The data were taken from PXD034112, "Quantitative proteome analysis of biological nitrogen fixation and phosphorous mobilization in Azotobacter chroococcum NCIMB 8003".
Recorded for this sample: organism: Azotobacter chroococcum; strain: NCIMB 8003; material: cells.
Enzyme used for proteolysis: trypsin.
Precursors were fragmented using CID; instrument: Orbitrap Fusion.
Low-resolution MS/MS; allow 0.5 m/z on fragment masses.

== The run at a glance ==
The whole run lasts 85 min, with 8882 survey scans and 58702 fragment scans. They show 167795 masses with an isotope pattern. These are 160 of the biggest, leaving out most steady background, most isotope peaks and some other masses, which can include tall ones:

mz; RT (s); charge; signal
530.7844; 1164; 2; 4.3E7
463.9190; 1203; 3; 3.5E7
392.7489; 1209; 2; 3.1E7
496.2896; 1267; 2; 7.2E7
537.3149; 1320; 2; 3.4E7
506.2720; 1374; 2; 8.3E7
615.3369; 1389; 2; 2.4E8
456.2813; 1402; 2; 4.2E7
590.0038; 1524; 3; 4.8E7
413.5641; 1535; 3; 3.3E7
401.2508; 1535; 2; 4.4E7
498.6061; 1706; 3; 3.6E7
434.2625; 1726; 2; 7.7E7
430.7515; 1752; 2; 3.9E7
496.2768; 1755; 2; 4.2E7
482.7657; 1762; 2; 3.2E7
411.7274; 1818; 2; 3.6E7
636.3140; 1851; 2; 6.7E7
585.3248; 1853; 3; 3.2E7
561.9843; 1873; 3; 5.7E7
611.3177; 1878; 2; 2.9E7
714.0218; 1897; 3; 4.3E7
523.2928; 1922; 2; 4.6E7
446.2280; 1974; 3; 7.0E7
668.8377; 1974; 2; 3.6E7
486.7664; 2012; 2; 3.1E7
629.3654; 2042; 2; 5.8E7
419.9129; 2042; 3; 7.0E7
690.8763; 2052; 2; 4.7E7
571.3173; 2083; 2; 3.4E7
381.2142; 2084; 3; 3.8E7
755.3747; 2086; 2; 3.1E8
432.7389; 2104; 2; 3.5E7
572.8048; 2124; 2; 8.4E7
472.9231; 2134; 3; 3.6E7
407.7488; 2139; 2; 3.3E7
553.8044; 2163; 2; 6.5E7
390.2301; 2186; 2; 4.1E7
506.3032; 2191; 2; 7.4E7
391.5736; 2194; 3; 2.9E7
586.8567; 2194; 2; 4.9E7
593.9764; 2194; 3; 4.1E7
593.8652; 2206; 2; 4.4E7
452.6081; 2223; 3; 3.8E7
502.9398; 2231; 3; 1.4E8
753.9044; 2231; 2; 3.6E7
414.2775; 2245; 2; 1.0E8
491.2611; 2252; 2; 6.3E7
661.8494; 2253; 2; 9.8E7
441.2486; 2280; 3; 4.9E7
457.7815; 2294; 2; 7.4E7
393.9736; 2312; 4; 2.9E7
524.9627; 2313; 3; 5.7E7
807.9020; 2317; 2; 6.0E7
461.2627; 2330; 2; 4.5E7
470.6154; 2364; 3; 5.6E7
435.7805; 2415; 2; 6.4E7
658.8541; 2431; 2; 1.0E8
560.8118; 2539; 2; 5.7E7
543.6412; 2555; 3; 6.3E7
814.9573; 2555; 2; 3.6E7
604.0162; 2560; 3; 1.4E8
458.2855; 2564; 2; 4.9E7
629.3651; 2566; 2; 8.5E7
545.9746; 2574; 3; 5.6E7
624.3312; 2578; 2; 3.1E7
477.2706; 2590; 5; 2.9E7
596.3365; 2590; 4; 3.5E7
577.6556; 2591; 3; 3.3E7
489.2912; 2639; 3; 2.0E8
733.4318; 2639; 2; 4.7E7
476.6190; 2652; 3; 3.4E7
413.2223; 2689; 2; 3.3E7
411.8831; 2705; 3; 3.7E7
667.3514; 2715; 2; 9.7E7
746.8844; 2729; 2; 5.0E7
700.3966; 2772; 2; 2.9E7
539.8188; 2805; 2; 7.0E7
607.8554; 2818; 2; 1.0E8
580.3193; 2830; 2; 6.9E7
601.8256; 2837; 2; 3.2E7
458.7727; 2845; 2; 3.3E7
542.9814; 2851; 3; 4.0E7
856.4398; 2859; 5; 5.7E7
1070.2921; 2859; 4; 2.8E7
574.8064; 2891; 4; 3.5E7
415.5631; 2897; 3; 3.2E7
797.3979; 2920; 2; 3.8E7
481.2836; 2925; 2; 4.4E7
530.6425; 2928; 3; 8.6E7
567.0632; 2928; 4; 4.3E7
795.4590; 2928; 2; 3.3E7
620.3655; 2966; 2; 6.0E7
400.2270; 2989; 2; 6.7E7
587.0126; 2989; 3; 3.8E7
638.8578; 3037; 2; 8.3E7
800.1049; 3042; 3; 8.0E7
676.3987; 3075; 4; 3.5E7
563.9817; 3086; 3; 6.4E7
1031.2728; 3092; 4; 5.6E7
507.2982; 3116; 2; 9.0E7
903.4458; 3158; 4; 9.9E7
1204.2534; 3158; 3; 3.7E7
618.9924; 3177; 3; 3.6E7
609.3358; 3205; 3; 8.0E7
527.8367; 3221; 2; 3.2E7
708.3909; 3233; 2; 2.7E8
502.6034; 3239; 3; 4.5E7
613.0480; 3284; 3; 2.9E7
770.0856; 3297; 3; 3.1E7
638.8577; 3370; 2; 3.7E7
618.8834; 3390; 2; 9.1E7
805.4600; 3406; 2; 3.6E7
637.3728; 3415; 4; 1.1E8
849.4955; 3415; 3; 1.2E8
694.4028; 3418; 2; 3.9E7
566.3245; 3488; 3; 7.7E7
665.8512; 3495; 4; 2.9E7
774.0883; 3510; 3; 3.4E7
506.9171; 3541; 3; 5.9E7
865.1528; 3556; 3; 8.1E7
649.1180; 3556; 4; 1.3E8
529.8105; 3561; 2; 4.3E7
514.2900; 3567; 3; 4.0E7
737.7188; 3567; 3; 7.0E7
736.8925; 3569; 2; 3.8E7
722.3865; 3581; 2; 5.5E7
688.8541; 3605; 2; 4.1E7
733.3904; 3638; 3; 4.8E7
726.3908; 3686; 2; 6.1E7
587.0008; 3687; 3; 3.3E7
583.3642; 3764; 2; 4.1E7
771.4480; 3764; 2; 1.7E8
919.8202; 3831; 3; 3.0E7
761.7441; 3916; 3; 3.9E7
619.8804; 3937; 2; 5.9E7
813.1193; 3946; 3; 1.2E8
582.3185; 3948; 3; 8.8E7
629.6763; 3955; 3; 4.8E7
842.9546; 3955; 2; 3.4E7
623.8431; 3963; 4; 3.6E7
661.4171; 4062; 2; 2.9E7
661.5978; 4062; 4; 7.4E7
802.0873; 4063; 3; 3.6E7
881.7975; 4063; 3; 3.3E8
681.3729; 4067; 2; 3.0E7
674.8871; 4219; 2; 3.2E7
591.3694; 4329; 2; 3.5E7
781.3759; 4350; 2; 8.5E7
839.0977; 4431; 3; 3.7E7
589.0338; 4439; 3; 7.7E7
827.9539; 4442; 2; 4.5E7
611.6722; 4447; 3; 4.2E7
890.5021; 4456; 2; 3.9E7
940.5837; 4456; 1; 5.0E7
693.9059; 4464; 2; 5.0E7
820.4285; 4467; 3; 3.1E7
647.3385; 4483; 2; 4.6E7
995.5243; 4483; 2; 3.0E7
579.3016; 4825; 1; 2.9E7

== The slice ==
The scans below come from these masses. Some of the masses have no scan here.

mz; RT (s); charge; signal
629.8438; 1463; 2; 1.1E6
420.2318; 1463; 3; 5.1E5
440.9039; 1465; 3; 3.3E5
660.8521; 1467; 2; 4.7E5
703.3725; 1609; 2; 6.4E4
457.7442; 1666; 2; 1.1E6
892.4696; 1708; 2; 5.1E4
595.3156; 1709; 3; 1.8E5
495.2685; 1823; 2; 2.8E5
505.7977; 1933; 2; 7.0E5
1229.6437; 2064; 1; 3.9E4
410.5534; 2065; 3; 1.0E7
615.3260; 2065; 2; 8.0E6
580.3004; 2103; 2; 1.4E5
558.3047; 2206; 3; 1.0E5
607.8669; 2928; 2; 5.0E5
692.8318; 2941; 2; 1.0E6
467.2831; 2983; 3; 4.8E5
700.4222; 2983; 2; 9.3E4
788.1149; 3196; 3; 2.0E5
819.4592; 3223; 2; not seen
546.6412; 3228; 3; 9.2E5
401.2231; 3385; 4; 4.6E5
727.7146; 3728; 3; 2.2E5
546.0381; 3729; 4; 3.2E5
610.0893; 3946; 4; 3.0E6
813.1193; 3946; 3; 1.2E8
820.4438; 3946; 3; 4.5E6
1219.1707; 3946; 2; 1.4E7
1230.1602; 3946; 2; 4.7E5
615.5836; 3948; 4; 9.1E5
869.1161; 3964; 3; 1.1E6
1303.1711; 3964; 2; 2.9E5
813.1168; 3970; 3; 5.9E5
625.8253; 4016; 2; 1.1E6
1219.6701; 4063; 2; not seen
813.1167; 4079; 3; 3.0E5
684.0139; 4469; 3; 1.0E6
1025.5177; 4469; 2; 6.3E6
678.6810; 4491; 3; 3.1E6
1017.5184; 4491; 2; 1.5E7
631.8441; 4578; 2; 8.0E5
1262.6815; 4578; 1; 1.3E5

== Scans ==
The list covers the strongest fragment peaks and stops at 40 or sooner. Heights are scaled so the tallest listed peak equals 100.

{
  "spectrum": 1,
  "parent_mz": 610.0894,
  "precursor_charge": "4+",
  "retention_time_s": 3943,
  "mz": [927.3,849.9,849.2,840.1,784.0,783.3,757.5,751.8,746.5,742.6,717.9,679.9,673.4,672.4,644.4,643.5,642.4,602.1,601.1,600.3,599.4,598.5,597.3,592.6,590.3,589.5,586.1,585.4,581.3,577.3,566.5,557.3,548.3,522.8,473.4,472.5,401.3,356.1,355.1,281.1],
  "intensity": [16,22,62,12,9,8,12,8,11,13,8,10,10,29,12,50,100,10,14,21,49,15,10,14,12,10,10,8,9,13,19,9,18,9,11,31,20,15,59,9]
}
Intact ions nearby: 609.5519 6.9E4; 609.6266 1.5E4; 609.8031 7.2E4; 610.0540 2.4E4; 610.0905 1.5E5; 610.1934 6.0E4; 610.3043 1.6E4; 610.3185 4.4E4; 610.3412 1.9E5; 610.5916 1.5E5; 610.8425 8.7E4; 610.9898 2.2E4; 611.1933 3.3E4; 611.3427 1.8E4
Assignment: ALQAIEGLKGDNEDQNVGIALLR (0.90)
Labelled peaks:
401.3 y3
472.5 y4
473.4 y4+i
585.4 y5
642.4 y6
643.5 y6+i
757.5 y14²⁺
840.1 b16-H2O²⁺
849.2 b16²⁺
927.3 b18²⁺

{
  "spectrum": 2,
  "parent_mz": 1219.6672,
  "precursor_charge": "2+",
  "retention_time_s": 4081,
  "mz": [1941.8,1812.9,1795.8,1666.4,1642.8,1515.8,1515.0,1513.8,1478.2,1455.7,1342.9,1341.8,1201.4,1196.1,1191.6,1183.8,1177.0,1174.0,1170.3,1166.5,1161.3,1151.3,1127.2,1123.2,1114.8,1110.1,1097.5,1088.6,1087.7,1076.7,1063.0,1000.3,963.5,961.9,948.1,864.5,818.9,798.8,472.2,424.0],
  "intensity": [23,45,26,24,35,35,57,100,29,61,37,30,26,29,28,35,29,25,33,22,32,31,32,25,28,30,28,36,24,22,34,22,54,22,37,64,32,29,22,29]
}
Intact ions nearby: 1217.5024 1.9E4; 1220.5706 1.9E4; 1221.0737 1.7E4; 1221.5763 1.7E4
Assignment: ALQAIEGLKGDN[+0.9840]EDQNVGIALLR (0.50)
Labelled peaks:
472.2 y4
963.5 b10-H2O
1342.9 y12
1455.7 b14
1642.8 y15
1795.8 y17-NH3
1812.9 y17
1941.8 y18

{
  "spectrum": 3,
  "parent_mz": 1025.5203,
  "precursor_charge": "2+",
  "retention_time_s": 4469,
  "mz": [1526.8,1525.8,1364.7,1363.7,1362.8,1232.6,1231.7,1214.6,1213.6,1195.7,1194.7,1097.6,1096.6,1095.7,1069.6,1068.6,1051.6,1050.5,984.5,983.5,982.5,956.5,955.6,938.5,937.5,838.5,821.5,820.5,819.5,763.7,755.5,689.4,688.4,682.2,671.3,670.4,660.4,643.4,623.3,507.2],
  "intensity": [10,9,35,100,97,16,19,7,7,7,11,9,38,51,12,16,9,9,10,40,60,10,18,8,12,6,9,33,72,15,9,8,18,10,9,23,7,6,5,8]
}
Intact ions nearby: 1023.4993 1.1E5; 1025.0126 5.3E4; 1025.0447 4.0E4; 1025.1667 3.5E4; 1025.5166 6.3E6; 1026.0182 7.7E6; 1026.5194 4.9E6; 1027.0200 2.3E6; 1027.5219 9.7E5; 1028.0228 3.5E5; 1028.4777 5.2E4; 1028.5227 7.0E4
Assignment: ETFFYPAVLYPVTAEM[+15.9949]R (0.90)
Labelled peaks:
507.2 b4-H2O
623.3 y5
660.4 a5
670.4 b5-H2O
671.3 b5-H2O+i
682.2 y12²⁺
688.4 b5
689.4 b5+i
763.7 y13²⁺
819.5 y7
820.5 y7+i
838.5 b7-H2O
937.5 b8-H2O
938.5 b8-H2O+i
955.6 b8
956.5 b8+i
982.5 y8
983.5 y8+i
1050.5 b9-H2O
1068.6 b9
1069.6 b9+i
1095.7 y9
1096.6 y9+i
1194.7 y10
1195.7 y10+i
1213.6 b10-H2O
1231.7 b10
1232.6 b10+i
1362.8 y12
1363.7 y12+i
1525.8 y13
1526.8 y13+i

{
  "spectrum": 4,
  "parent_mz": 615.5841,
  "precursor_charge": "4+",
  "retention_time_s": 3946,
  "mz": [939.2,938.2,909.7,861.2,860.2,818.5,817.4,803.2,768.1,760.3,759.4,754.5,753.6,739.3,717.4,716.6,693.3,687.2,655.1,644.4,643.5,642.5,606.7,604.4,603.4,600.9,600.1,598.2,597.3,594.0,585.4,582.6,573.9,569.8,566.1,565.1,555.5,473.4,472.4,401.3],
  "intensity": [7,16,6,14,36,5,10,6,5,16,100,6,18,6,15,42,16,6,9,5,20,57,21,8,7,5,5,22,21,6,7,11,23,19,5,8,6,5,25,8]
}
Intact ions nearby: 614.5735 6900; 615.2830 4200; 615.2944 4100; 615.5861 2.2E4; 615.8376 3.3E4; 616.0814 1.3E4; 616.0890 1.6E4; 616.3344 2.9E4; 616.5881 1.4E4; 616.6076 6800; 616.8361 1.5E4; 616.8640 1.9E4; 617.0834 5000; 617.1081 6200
Against scan 1, this peptide measures about 21.98 Da heavier. The peaks in common include scan 1's y3, y4, y5 and y6. Moved by the same mass, divided by the ion's charge: that scan's b16²⁺ to 860.2, b18²⁺ to 938.2.
Assignment: ALQAIEGLKGDNEDQNVGIALLR + a sodium ion in place of a proton (+21.982 Da) (site open) (0.90)
Labelled peaks:
401.3 y3
472.4 y4
473.4 y4+i
585.4 y5
642.5 y6
643.5 y6+i
655.1 y18³⁺
716.6 y20³⁺
759.4 y21³⁺
803.2 b15²⁺
860.2 b16²⁺
909.7 b17²⁺
938.2 b18²⁺

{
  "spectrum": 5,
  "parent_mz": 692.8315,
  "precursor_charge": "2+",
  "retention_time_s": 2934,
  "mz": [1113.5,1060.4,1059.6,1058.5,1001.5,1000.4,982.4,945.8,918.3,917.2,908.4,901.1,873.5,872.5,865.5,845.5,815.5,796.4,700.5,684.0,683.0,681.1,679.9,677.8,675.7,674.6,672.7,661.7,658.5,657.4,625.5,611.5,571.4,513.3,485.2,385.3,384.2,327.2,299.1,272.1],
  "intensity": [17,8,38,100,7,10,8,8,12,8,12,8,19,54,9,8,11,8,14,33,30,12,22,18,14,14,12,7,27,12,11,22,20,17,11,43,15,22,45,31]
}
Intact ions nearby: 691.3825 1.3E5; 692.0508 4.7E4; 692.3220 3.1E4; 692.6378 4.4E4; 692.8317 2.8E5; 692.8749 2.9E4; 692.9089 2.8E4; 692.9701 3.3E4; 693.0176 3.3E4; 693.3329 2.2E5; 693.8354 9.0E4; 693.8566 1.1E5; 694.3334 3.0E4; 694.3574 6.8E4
Assignment: YYGEGDESVLPR (0.99)
Labelled peaks:
272.1 y2
299.1 a2
327.2 b2
384.2 b3
385.3 y3
485.2 a4
513.3 b4
571.4 y5
611.5 y11²⁺
684.0 precursor-H2O²⁺
700.5 y6
796.4 b7-H2O
815.5 y7
872.5 y8
873.5 y8+i
982.4 b9-H2O
1000.4 b9
1058.5 y10
1059.6 y10+i
1113.5 b10

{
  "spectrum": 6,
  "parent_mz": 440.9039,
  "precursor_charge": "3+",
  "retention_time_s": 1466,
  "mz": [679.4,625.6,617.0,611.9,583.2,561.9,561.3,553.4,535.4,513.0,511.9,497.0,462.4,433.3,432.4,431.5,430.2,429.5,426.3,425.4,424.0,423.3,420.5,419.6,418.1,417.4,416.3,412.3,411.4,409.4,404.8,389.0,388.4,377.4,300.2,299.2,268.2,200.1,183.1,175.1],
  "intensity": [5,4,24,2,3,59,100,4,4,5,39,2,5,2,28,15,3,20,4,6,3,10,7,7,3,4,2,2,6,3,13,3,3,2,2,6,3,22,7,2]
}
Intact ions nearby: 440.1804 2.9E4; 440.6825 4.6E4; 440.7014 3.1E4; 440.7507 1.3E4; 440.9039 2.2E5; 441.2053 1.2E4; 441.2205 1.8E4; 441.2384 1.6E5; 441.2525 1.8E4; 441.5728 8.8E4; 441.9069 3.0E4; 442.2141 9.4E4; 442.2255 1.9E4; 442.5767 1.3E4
Assignment: AQVVDGSEPYKK (0.99)
Labelled peaks:
200.1 b2
299.2 b3
404.8 y7²⁺
462.4 y8²⁺
511.9 y9²⁺
535.4 y4
561.3 y10²⁺
625.6 y11²⁺

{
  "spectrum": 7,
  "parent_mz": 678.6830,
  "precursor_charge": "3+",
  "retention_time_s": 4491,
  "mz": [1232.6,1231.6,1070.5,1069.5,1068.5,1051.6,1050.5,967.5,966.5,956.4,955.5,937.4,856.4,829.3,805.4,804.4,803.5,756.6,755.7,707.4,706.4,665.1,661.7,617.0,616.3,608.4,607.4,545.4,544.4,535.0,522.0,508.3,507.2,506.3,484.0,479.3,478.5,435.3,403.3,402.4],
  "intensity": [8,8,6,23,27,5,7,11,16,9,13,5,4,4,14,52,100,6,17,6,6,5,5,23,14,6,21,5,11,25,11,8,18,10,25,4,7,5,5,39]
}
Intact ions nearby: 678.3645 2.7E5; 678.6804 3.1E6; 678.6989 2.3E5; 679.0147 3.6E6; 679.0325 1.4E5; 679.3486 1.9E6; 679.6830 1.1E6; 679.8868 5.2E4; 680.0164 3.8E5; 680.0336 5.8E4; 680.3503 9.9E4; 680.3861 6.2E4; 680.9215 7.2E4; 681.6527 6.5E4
Against scan 3, this peptide measures about 16.00 Da lighter. Shared peaks include that scan's b8, b9 and b10. Moved by the same mass, divided by the ion's charge: scan 3's y5 to 607.4, y7 to 803.5, y8 to 966.5, y13²⁺ to 755.7.
Assignment: ETFFYPAVLYPVTAEMR (0.99)
Labelled peaks:
402.4 y7²⁺
435.3 y3
478.5 b8²⁺
484.0 y8²⁺
506.3 y4
507.2 b4-H2O
535.0 b9²⁺
607.4 y5
608.4 y5+i
616.3 b10²⁺ or y11-H2O²⁺
706.4 y6
755.7 y13²⁺
803.5 y7
804.4 y7+i
856.4 b7
937.4 b8-H2O
955.5 b8
956.4 b8+i
966.5 y8
967.5 y8+i
1050.5 b9-H2O
1051.6 b9-H2O+i
1068.5 b9
1069.5 b9+i
1231.6 b10

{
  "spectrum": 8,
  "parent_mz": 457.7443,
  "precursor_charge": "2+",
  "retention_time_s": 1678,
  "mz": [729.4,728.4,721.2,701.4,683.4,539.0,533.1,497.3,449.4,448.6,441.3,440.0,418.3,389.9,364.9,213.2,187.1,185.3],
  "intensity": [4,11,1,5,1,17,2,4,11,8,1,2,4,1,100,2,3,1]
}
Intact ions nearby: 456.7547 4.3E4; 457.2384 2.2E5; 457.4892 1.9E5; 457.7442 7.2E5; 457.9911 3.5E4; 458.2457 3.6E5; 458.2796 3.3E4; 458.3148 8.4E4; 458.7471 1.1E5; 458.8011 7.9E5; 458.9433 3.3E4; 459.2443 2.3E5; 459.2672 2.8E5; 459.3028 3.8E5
Assignment: GEPNVSVGR (0.90)
Labelled peaks:
187.1 b2
364.9 y7²⁺
418.3 y4
448.6 precursor-H2O²⁺
497.3 b5
683.4 b7
728.4 y7
729.4 y7+i

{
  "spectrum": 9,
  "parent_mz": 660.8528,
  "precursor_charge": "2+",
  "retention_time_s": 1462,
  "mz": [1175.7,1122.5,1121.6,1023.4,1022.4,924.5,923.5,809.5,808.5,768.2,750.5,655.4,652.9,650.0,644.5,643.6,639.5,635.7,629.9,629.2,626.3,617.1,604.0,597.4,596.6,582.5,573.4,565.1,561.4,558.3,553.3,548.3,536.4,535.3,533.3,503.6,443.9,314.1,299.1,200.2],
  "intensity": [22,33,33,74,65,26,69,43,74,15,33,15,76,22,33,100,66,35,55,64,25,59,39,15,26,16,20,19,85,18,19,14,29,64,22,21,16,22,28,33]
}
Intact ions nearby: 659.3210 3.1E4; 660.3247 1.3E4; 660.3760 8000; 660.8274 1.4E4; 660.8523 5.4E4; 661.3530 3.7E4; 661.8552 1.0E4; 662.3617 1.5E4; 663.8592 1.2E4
Same neutral mass as scan 6, at another charge and at about the same time. The peaks in common include that scan's b2, b3, y4 and y10²⁺.
Assignment: AQVVDGSEPYKK (0.90)
Labelled peaks:
200.2 b2
299.1 b3
535.3 y4
536.4 y4+i
553.3 b6-NH3
561.4 y10²⁺
768.2 b8-H2O
808.5 y7
809.5 y7+i
923.5 y8
924.5 y8+i
1022.4 y9
1121.6 y10

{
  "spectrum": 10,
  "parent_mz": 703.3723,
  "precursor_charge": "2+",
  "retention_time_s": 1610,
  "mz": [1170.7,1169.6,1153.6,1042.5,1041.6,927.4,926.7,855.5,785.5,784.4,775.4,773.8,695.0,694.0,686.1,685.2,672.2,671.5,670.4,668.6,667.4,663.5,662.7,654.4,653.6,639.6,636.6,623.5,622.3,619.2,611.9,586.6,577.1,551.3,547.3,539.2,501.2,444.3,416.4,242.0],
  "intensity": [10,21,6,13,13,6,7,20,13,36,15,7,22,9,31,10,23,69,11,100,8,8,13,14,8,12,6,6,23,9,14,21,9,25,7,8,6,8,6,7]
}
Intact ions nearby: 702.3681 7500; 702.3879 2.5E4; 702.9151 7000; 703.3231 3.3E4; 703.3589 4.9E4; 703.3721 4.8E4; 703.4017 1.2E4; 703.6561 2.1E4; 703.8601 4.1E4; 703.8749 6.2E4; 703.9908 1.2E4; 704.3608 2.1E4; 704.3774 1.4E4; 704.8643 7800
Assignment: VHQDAAPEAVAAAR (0.90)
Labelled peaks:
551.3 b5
622.3 b6
623.5 b6+i
670.4 y7-NH3
784.4 y8
785.5 y8+i
855.5 y9
926.7 y10
1041.6 y11
1169.6 y12
1170.7 y12+i

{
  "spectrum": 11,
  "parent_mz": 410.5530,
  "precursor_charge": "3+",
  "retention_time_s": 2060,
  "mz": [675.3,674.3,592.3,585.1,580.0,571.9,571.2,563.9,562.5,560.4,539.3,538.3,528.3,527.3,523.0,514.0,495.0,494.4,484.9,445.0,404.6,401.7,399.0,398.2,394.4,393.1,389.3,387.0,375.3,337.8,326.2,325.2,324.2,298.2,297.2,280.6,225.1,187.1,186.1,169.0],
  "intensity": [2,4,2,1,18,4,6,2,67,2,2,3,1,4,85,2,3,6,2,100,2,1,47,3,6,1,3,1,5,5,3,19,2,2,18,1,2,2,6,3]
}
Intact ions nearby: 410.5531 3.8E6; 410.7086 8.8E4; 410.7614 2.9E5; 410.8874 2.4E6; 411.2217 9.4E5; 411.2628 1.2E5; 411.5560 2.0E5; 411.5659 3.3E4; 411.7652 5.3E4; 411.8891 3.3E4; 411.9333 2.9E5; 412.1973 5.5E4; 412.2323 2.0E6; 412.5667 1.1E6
Assignment: ANGVTLFEGHGK (0.99)
Labelled peaks:
169.0 b2-NH3
297.2 y8³⁺
325.2 b4-NH3
337.8 y6²⁺
394.4 y7²⁺
398.2 y4
445.0 y8²⁺
494.4 y9²⁺
523.0 y10²⁺
527.3 y5
528.3 y5+i
538.3 b6-H2O
580.0 y11²⁺
674.3 y6
675.3 y6+i

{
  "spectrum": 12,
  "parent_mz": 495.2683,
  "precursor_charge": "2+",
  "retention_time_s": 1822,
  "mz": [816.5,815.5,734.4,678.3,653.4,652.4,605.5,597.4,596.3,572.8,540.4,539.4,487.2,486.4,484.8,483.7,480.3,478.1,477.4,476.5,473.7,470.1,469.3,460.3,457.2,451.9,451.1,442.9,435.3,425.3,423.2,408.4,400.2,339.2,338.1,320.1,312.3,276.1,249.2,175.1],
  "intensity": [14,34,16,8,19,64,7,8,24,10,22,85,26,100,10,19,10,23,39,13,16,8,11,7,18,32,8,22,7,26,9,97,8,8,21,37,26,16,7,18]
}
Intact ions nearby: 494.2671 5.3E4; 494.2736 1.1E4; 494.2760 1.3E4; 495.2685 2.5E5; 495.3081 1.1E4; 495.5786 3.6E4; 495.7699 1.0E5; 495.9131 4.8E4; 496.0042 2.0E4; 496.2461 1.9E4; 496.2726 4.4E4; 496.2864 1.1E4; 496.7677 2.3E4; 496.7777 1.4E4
Assignment: SSYINLHR (0.99)
Labelled peaks:
175.1 b2 or y1
312.3 y2
320.1 b3-H2O
338.1 b3
408.4 y6²⁺ or b7²⁺
425.3 y3
451.9 y7²⁺
486.4 precursor-H2O²⁺
539.4 y4
540.4 y4+i
652.4 y5
653.4 y5+i
678.3 b6
815.5 y6
816.5 y6+i

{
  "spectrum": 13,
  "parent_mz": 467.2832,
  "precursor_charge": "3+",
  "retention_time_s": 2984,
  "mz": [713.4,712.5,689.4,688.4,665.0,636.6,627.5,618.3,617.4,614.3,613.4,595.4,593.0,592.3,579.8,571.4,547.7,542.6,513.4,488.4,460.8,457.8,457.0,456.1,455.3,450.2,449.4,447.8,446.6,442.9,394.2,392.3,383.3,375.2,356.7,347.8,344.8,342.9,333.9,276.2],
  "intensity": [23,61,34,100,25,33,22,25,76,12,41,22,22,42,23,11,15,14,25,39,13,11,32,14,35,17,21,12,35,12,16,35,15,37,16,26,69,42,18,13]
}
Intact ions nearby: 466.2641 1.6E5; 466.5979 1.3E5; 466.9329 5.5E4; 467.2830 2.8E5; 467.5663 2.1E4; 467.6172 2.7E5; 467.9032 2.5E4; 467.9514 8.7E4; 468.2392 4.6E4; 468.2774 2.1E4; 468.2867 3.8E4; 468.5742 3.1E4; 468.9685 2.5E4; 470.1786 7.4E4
Assignment: AGIKVGSVAELVEK (0.99)
Labelled peaks:
276.2 y2
344.8 y6²⁺
347.8 b8-H2O²⁺
356.7 b8²⁺
375.2 y3
383.3 b9-H2O²⁺
392.3 b9²⁺
394.2 y7²⁺
457.0 b10²⁺
488.4 y4
513.4 b11²⁺
595.4 b7-H2O
613.4 b7
614.3 b7+i
617.4 y5
618.3 y5+i
627.5 b13²⁺ or y12-H2O²⁺
636.6 y12²⁺
665.0 y13²⁺
688.4 y6
689.4 y6+i
712.5 b8
713.4 b8+i

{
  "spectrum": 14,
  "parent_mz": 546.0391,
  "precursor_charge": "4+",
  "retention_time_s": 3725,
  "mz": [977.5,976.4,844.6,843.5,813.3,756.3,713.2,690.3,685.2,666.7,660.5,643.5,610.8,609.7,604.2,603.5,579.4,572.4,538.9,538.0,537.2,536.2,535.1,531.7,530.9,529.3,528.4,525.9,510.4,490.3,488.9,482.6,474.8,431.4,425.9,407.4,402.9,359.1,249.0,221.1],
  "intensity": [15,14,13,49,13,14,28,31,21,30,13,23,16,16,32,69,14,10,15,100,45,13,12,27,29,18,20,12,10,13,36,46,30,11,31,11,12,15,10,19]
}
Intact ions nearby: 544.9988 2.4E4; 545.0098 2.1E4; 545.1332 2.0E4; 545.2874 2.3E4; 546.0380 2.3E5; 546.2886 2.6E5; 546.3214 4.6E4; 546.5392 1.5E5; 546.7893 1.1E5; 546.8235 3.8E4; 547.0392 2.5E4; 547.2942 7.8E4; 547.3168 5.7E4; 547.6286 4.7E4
Assignment: LAEHSDC[+57.0215]YIELATVYLKR (0.90)
Labelled peaks:
402.9 y10³⁺
407.4 b7²⁺
425.9 y7²⁺
482.6 y8²⁺
488.9 b8²⁺
510.4 y12³⁺ or a5
579.4 y4
603.5 y10²⁺
609.7 b10²⁺
660.5 y5-H2O or y16-H2O³⁺
666.7 b11²⁺ or y16³⁺
685.2 y11²⁺
690.3 y17³⁺
813.3 b7
976.4 b8

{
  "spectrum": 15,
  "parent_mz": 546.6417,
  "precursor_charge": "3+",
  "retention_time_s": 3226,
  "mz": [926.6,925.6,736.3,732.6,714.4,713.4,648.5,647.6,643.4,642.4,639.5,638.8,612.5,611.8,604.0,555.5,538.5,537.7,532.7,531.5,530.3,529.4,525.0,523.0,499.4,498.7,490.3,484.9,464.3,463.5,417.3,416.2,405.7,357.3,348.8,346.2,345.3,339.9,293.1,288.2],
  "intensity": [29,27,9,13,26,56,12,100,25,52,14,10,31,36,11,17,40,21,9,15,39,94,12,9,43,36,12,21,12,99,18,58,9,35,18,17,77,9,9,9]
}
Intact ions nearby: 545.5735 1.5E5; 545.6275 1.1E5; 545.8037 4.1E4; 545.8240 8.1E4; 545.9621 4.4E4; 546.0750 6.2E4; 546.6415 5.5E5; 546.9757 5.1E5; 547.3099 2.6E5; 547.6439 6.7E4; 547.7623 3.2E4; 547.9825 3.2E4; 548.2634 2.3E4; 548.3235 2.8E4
Assignment: RQGENQPWLIAGIR (0.99)
Labelled peaks:
288.2 y2
293.1 b5²⁺
345.3 y3
357.3 b6²⁺
405.7 b7²⁺
416.2 y4
417.3 y4+i
463.5 y8²⁺
498.7 b8²⁺
529.4 y5
530.3 y5+i
555.5 b9²⁺
611.8 b10²⁺
638.8 b11-NH3²⁺ or b11-H2O²⁺
642.4 y6
643.4 y6+i
647.6 b11²⁺
713.4 b6
714.4 b6+i
732.6 b13²⁺ or y13-H2O²⁺
925.6 y8

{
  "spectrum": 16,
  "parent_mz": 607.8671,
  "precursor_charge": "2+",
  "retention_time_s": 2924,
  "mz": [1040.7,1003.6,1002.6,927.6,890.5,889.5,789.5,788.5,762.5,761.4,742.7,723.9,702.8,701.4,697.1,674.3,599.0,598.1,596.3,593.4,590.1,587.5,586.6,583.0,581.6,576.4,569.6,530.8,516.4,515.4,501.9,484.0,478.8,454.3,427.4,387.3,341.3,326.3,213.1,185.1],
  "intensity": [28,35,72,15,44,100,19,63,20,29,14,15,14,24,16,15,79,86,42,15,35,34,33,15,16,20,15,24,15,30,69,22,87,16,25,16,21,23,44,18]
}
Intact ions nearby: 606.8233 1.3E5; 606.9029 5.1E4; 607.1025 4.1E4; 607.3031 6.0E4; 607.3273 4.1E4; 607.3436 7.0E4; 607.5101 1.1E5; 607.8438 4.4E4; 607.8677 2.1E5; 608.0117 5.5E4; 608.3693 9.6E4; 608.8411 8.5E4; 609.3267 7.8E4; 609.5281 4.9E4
Assignment: VLITSDAQVIR (0.99)
Labelled peaks:
213.1 b2
326.3 b3
387.3 y3
427.4 b4
501.9 y9²⁺
515.4 y4
586.6 y5
701.4 y6
788.5 y7
789.5 y7+i
889.5 y8
890.5 y8+i
927.6 b9
1002.6 y9
1003.6 y9+i
1040.7 b10

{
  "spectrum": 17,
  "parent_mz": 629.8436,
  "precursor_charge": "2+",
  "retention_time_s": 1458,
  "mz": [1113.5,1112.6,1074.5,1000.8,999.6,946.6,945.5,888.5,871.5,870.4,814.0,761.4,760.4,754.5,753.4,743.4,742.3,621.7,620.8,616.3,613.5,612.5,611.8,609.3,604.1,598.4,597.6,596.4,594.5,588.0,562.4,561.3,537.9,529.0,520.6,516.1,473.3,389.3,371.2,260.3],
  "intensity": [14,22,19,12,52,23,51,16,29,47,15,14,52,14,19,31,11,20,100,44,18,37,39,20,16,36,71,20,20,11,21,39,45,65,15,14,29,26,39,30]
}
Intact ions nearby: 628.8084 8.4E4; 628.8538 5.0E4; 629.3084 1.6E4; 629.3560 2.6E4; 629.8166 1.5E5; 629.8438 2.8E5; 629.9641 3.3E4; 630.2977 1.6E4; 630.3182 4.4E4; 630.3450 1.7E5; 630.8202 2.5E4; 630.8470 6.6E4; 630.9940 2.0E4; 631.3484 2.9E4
Assignment: ALEGKQAGDELK (0.99)
Labelled peaks:
260.3 y2
371.2 b4
389.3 y3
473.3 y9²⁺
537.9 y10²⁺
561.3 y5
594.5 y11²⁺
609.3 b6-H2O
620.8 precursor-H2O²⁺
742.3 y7-H2O
760.4 y7
761.4 y7+i
870.4 b9
888.5 y8
945.5 y9
946.6 y9+i
999.6 b10
1000.8 b10+i
1074.5 y10
1112.6 b11
1113.5 b11+i

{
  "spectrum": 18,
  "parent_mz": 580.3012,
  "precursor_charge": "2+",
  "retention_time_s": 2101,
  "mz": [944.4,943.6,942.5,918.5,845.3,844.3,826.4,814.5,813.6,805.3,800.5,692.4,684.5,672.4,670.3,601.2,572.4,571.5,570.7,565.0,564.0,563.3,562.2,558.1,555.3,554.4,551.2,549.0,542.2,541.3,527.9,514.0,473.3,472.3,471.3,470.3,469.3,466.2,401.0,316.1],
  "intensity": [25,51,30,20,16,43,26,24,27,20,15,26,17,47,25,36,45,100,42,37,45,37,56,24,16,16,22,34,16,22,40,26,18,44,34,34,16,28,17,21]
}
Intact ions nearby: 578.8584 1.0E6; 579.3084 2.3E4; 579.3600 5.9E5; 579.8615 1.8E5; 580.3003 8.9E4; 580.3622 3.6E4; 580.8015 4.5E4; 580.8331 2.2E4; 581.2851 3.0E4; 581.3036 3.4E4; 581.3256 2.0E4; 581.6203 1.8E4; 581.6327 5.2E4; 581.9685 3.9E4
Assignment: EVMQAERPIS (0.99)
Labelled peaks:
316.1 y3
401.0 y7²⁺
466.2 y8²⁺
470.3 b4-H2O
471.3 b8²⁺ or b4-NH3
472.3 y4
473.3 y4+i
527.9 b9²⁺
541.3 b5-H2O
571.5 precursor-H2O²⁺
601.2 y5
670.3 b6-H2O
672.4 y6
800.5 y7
826.4 b7-H2O
844.3 b7
845.3 b7+i

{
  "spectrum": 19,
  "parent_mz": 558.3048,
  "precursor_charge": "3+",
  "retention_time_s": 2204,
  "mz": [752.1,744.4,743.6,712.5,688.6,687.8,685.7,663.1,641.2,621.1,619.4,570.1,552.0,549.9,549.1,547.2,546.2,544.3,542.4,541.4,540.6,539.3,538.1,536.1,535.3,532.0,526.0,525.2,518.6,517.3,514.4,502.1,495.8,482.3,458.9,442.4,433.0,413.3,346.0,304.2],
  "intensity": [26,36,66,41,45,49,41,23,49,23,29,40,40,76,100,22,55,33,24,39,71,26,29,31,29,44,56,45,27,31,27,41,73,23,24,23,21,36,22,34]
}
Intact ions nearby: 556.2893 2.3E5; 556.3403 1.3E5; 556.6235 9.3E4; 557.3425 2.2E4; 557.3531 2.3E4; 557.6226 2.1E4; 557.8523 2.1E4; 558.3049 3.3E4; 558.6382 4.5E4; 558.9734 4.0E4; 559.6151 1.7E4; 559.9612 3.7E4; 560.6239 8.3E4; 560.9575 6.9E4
Assignment: VAQHLGLELAAHEER (0.99)
Labelled peaks:
304.2 y2
413.3 y7²⁺ or y11³⁺
433.0 y3
570.1 y4
619.4 y11²⁺
621.1 b12²⁺
641.2 y5
685.7 b13²⁺
687.8 y12²⁺
712.5 y6
752.1 y13²⁺

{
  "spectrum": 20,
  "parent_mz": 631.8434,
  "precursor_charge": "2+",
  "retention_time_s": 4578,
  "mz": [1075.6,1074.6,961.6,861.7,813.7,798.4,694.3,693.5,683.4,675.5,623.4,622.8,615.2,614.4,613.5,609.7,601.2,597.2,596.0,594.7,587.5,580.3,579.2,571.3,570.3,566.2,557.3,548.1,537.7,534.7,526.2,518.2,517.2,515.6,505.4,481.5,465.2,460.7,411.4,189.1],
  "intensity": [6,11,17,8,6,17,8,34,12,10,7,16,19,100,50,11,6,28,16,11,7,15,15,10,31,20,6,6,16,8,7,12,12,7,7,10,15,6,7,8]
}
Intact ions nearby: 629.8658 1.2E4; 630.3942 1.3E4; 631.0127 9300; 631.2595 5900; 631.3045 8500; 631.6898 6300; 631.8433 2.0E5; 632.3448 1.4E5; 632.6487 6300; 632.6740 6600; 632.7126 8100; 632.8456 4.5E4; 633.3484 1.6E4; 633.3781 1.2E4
Assignment: QAAEGILDYLGL (0.90)
Labelled peaks:
189.1 y2
465.2 y4
570.3 b6
571.3 b6+i
580.3 y5
622.8 precursor-H2O²⁺
683.4 b7
693.5 y6
694.3 y6+i
798.4 b8
961.6 b9
1074.6 b10
1075.6 b10+i

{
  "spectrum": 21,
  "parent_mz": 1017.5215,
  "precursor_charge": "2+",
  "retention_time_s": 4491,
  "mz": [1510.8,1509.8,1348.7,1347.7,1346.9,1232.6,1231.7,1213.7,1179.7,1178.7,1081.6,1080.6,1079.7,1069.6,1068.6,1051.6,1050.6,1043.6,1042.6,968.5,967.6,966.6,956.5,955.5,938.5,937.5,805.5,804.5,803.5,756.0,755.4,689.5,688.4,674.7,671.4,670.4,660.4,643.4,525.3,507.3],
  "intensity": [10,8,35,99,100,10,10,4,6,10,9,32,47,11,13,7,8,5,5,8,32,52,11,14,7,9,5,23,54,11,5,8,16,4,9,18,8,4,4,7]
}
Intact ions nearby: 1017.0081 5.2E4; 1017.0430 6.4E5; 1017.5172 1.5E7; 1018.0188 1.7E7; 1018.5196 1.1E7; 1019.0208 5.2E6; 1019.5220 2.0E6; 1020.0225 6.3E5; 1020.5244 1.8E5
Same neutral mass as scan 7, at another charge and at about the same time. The peaks in common include scan 7's b8, b9, b10, y7, y8 and y13²⁺.
Assignment: ETFFYPAVLYPVTAEMR (0.90)
Labelled peaks:
507.3 b4-H2O
525.3 b4
660.4 a5
670.4 b5-H2O
671.4 b5-H2O+i
688.4 b5
755.4 y13²⁺
803.5 y7
804.5 y7+i
937.5 b8-H2O
955.5 b8
956.5 b8+i
966.6 y8
967.6 y8+i
1050.6 b9-H2O
1068.6 b9
1079.7 y9
1080.6 y9+i
1178.7 y10
1179.7 y10+i
1213.7 b10-H2O
1231.7 b10
1232.6 y11-NH3
1346.9 y12
1347.7 y12+i
1509.8 y13
1510.8 b13-H2O

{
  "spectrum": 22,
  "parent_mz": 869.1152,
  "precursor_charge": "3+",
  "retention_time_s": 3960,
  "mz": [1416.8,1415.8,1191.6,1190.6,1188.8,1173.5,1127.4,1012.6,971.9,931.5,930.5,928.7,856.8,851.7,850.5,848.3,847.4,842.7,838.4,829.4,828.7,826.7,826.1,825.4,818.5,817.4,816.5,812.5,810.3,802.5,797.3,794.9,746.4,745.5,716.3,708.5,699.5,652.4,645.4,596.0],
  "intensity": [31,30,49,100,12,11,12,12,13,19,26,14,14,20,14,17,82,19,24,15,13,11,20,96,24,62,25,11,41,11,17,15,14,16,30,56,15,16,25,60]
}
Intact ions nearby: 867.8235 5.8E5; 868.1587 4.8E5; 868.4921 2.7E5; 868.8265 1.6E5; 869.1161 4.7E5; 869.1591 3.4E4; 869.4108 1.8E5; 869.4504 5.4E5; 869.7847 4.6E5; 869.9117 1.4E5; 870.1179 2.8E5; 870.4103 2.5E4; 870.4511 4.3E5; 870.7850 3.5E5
Assignment: IELSSSQQTDVNLPYITADQTGPK (0.90)
Labelled peaks:
596.0 y11²⁺
645.4 y6
652.4 y12²⁺
699.5 b13-H2O²⁺
708.5 b13²⁺
716.3 y7
745.5 b7
816.5 y15²⁺
817.4 y8
818.5 y8+i
829.4 b15-H2O²⁺
838.4 b15²⁺
930.5 y9
931.5 y9+i
1190.6 y11
1191.6 y11+i
1415.8 b13
1416.8 b13+i

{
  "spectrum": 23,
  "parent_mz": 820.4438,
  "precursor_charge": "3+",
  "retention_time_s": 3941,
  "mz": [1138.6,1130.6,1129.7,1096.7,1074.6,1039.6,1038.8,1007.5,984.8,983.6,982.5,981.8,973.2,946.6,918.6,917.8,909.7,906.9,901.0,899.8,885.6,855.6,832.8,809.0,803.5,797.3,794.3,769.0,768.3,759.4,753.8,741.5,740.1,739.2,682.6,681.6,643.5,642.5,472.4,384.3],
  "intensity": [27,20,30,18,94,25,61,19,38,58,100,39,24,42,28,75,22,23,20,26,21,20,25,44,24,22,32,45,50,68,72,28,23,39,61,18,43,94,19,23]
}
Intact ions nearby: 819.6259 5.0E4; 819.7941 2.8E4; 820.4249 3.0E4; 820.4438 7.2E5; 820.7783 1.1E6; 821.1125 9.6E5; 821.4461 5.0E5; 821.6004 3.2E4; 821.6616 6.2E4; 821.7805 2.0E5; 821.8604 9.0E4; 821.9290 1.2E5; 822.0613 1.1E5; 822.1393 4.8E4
Same neutral mass as scan 4, at another charge and at about the same time. A modification may sit on another residue here, which would move the fragments between the two sites. Recurring here: that scan's b17²⁺, y4 and y6.
Assignment: ALQAIEGLKGDNEDQNVGIALLR, carrying a sodium ion in place of a proton (+21.982 Da) at an undetermined site (0.90)
Labelled peaks:
384.3 b4
472.4 y4
642.5 y6
643.5 y6+i
681.6 b13²⁺
682.6 y12²⁺
739.2 b14²⁺
741.5 y7
759.4 y21³⁺ or y14-H2O²⁺
768.3 y14²⁺
832.8 y15²⁺
855.6 y8
909.7 b17²⁺
917.8 y17²⁺
973.2 y18-H2O²⁺
981.8 y18²⁺ or b10
1038.8 y19²⁺
1096.7 b11

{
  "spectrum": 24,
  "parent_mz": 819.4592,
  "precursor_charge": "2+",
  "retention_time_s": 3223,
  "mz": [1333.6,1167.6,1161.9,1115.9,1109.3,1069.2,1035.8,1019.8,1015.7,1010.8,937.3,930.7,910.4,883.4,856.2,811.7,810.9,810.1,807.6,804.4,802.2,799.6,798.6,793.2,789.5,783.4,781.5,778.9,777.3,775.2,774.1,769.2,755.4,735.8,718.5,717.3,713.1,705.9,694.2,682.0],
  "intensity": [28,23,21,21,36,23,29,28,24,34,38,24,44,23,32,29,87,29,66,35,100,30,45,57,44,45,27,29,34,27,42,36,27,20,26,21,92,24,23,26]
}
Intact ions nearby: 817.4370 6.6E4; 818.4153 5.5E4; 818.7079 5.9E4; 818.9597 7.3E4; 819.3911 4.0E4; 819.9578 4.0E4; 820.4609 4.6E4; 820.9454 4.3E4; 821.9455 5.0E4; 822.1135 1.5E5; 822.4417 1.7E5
Assignment: RQGENQPWLIAGIR (0.90)
Labelled peaks:
713.1 b6
1109.3 b9
1167.6 y10

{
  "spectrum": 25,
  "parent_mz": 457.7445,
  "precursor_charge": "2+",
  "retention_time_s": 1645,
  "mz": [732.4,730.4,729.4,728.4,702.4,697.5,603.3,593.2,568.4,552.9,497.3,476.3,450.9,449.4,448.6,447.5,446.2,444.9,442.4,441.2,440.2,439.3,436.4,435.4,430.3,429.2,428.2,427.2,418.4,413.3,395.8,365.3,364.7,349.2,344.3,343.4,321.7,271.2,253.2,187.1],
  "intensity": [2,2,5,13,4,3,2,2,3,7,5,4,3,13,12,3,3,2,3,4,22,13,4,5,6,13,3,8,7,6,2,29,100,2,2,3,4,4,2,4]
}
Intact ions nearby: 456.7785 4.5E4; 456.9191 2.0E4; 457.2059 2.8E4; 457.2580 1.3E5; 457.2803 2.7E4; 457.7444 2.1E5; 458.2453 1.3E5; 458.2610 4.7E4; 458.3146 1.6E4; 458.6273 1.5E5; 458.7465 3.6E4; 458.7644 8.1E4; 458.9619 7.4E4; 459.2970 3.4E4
Same precursor as scan 8. Shared peaks include that scan's b2, b5, y4, y7 and y7²⁺.
Assignment: GEPNVSVGR (0.90)
Labelled peaks:
187.1 b2
364.7 y7²⁺
418.4 y4
429.2 y8²⁺
448.6 precursor-H2O²⁺
497.3 b5
728.4 y7
729.4 y7+i

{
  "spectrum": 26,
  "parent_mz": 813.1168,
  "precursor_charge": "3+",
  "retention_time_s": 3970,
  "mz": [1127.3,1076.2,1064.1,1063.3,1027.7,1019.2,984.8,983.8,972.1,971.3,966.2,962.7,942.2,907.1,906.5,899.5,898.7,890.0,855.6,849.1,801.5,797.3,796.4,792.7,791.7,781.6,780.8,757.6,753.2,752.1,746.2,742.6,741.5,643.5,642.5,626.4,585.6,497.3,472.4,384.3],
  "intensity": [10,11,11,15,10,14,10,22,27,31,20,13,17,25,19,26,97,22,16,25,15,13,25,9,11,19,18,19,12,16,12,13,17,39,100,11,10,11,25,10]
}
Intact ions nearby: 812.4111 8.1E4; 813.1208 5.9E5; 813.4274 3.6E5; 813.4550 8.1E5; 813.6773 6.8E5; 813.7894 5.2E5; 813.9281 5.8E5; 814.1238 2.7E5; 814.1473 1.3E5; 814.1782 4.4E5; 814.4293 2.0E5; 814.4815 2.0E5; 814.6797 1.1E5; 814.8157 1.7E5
The same neutral mass as scan 1, in a different charge state and at about the same time. Shared peaks include that scan's b16²⁺, y4, y5, y6 and y14²⁺.
Assignment: ALQAIEGLKGDNEDQNVGIALLR (0.99)
Labelled peaks:
384.3 b4
472.4 y4
497.3 b5
585.6 y5
626.4 b6
642.5 y6
643.5 y6+i
741.5 y7
757.6 y14²⁺
796.4 b8
797.3 b8+i
849.1 b16²⁺
855.6 y8
898.7 b17²⁺
906.5 y17²⁺ or b9-H2O
971.3 y18²⁺
983.8 b19²⁺ or y9
1019.2 b20²⁺
1027.7 y19²⁺
1063.3 y20²⁺
1127.3 y21²⁺

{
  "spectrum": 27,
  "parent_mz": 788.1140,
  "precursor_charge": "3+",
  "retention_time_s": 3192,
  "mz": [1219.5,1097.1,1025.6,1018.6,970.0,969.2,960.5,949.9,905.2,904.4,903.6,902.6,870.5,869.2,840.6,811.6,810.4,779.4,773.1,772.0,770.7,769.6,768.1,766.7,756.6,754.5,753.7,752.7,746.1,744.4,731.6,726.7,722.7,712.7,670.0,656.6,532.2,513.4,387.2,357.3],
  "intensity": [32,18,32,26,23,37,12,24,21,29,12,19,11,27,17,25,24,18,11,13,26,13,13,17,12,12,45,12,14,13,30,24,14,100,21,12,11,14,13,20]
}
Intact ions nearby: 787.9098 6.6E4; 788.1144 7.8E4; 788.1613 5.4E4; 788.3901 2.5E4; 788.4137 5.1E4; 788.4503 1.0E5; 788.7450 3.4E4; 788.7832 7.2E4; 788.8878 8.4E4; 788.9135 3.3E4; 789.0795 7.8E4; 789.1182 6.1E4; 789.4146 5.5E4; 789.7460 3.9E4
Assignment: AVAAIEAGHFRSQITPISIPQR (0.99)
Labelled peaks:
357.3 y6²⁺
513.4 y4
670.0 b13²⁺
726.7 b14²⁺
731.6 y20³⁺
768.1 b15-H2O²⁺
772.0 y13²⁺
810.4 y7
840.6 y14²⁺
869.2 y15²⁺
904.4 y16²⁺
969.2 y17²⁺
1025.6 y18²⁺

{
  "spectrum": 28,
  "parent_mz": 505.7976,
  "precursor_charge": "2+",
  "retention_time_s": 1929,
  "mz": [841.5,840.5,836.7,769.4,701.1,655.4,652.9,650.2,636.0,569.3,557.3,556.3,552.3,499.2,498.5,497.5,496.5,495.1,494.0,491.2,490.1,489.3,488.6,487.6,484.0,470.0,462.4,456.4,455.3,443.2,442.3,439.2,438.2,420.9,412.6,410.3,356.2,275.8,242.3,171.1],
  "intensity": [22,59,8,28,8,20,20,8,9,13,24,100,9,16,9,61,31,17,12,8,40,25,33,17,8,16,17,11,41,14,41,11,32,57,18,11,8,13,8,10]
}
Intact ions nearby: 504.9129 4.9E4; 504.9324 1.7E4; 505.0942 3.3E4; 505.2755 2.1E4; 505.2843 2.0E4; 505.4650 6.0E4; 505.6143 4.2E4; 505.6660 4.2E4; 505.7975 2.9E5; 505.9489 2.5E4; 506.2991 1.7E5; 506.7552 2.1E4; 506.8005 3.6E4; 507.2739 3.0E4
Assignment: AVANVNGPIR (0.99)
Labelled peaks:
171.1 b2
242.3 b3
356.2 b4
420.9 y8²⁺
438.2 b5-NH3
439.2 b5-NH3+i
442.3 y4
443.2 y4+i
455.3 b5
456.4 b5+i
496.5 precursor-H2O²⁺
552.3 b6-NH3
556.3 y5
557.3 y5+i
569.3 b6
655.4 y6
769.4 y7
836.7 b9
840.5 y8
841.5 y8+i

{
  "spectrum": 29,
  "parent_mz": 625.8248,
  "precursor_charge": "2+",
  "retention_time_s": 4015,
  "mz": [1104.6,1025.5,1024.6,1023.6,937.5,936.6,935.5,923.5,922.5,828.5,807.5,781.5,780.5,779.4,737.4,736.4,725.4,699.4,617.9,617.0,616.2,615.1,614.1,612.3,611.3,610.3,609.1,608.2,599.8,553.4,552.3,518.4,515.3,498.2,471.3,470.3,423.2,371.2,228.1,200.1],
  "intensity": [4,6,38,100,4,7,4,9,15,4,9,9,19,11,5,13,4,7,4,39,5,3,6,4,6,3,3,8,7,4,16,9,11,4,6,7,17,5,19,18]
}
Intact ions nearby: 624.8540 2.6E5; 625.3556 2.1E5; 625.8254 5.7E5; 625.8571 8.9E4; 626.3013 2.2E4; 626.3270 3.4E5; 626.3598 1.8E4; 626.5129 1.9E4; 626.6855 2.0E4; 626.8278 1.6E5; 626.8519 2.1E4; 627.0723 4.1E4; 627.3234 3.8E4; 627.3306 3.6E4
Assignment: NITDAIAEFEK (0.99)
Labelled peaks:
200.1 a2
228.1 b2
423.2 y3
498.2 b5-NH3
515.3 b5
552.3 y4
553.4 y4+i
610.3 b6-H2O
611.3 b6-NH3
617.0 precursor-H2O²⁺
699.4 b7
736.4 y6
737.4 y6+i
807.5 y7
828.5 b8
922.5 y8
923.5 y8+i
1023.6 y9
1024.6 y9+i
1104.6 b10

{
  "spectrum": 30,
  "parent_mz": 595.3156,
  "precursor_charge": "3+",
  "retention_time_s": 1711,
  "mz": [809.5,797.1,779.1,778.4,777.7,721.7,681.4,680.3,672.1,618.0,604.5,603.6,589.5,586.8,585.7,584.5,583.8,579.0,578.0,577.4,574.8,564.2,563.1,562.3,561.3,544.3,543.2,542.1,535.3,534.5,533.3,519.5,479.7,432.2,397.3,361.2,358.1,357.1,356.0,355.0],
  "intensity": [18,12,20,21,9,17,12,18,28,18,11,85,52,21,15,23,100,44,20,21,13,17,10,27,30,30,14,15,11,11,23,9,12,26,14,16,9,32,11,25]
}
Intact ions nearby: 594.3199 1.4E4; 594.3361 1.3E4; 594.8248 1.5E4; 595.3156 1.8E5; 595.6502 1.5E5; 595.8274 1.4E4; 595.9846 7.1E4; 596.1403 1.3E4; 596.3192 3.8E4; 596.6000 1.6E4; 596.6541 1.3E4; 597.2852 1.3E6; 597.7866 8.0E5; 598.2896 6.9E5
Assignment: QTIVHPGNKEFTAGER (0.99)
Labelled peaks:
361.2 y3
432.2 y4
533.3 y5
561.3 b5-H2O
589.5 precursor-H2O³⁺
603.6 y11²⁺
672.1 y12²⁺
680.3 y6
721.7 y13²⁺
809.5 y7

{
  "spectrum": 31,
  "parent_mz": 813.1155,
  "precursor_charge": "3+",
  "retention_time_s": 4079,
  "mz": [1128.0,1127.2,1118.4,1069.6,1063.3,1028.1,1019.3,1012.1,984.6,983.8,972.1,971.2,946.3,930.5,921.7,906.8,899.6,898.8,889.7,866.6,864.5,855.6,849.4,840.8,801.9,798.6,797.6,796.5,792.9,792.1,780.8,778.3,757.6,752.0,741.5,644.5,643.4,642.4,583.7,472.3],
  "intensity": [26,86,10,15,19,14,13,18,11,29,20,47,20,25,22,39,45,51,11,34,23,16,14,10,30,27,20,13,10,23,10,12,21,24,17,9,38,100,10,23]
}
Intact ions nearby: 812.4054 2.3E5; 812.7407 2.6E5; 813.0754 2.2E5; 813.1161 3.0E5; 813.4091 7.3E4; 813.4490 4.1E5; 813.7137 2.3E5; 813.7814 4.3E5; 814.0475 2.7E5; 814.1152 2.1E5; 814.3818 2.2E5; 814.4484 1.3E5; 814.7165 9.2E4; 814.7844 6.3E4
Same neutral mass as scan 1, at another charge, but 2 min later. The peaks in common include that scan's y4, y6 and y14²⁺.
Assignment: ALQAIEGLKGDNEDQNVGIALLR (0.99)
Labelled peaks:
472.3 y4
642.4 y6
643.4 y6+i
741.5 y7
752.0 y21³⁺
757.6 y14²⁺
792.1 b15²⁺
796.5 b8
855.6 y8
898.8 b17²⁺
906.8 y17²⁺
971.2 y18²⁺
983.8 b19²⁺ or y9
1019.3 b20²⁺
1063.3 y20²⁺
1127.2 y21²⁺

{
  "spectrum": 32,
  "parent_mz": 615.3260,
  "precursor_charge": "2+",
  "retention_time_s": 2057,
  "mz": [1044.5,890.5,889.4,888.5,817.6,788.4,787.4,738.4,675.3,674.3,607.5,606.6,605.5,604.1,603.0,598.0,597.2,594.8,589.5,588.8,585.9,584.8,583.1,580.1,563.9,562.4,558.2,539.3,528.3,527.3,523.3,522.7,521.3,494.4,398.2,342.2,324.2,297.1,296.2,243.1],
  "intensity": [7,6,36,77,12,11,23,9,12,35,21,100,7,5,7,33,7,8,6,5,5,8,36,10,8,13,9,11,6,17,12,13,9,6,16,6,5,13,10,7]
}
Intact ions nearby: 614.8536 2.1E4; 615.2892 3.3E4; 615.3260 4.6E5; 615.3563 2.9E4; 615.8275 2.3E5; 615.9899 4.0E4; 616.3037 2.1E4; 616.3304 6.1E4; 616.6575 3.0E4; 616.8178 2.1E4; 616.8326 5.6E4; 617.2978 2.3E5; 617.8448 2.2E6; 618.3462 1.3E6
The same neutral mass as scan 11, at another charge and at about the same time. The peaks in common include scan 11's y4, y5, y6, y9²⁺, y10²⁺ and y11²⁺.
Assignment: ANGVTLFEGHGK (0.99)
Labelled peaks:
243.1 b3
342.2 b4
398.2 y4
494.4 y9²⁺
522.7 y10²⁺
527.3 y5
539.3 b6-NH3
580.1 y11²⁺
606.6 precursor-H2O²⁺
674.3 y6
675.3 y6+i
787.4 y7
788.4 y7+i
888.5 y8
1044.5 y10

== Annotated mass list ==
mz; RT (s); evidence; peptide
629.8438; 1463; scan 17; ALEGKQAGDELK
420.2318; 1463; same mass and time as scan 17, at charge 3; ALEGKQAGDELK
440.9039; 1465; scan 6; AQVVDGSEPYKK
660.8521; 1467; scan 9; AQVVDGSEPYKK
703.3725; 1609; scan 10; VHQDAAPEAVAAAR
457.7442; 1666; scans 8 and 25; GEPNVSVGR
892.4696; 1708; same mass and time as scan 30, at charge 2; QTIVHPGNKEFTAGER
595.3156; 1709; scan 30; QTIVHPGNKEFTAGER
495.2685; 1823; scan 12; SSYINLHR
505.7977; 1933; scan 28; AVANVNGPIR
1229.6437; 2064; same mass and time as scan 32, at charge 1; ANGVTLFEGHGK
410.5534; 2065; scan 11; ANGVTLFEGHGK
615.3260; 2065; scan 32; ANGVTLFEGHGK
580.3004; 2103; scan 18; EVMQAERPIS
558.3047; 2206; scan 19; VAQHLGLELAAHEER
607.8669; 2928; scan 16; VLITSDAQVIR
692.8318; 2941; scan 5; YYGEGDESVLPR
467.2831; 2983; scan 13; AGIKVGSVAELVEK
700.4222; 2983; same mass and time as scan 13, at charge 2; AGIKVGSVAELVEK
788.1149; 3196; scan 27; AVAAIEAGHFRSQITPISIPQR
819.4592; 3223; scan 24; RQGENQPWLIAGIR
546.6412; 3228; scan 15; RQGENQPWLIAGIR
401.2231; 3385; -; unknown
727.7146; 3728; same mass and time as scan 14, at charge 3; LAEHSDC[+57.0215]YIELATVYLKR
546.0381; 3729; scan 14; LAEHSDC[+57.0215]YIELATVYLKR
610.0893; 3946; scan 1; ALQAIEGLKGDNEDQNVGIALLR
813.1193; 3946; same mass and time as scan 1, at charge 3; ALQAIEGLKGDNEDQNVGIALLR
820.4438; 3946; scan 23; ALQAIEGLKGDNEDQNVGIALLR and a sodium ion in place of a proton (+21.982 Da), position not fixed by the fragments
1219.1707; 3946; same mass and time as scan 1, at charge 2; ALQAIEGLKGDNEDQNVGIALLR
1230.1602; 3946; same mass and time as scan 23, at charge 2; ALQAIEGLKGDNEDQNVGIALLR with a sodium ion in place of a proton (+21.982 Da); the site is not settled
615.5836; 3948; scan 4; ALQAIEGLKGDNEDQNVGIALLR + a sodium ion in place of a proton (+21.982 Da) (site open)
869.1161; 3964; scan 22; IELSSSQQTDVNLPYITADQTGPK
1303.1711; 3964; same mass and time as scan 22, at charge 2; IELSSSQQTDVNLPYITADQTGPK
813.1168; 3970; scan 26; ALQAIEGLKGDNEDQNVGIALLR
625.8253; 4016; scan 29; NITDAIAEFEK
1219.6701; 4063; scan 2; ALQAIEGLKGDN[+0.9840]EDQNVGIALLR (uncertain)
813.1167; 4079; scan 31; ALQAIEGLKGDNEDQNVGIALLR
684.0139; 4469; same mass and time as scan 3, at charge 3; ETFFYPAVLYPVTAEM[+15.9949]R
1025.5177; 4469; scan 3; ETFFYPAVLYPVTAEM[+15.9949]R
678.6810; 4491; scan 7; ETFFYPAVLYPVTAEMR
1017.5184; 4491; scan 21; ETFFYPAVLYPVTAEMR
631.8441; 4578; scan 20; QAAEGILDYLGL
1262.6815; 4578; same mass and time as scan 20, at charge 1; QAAEGILDYLGL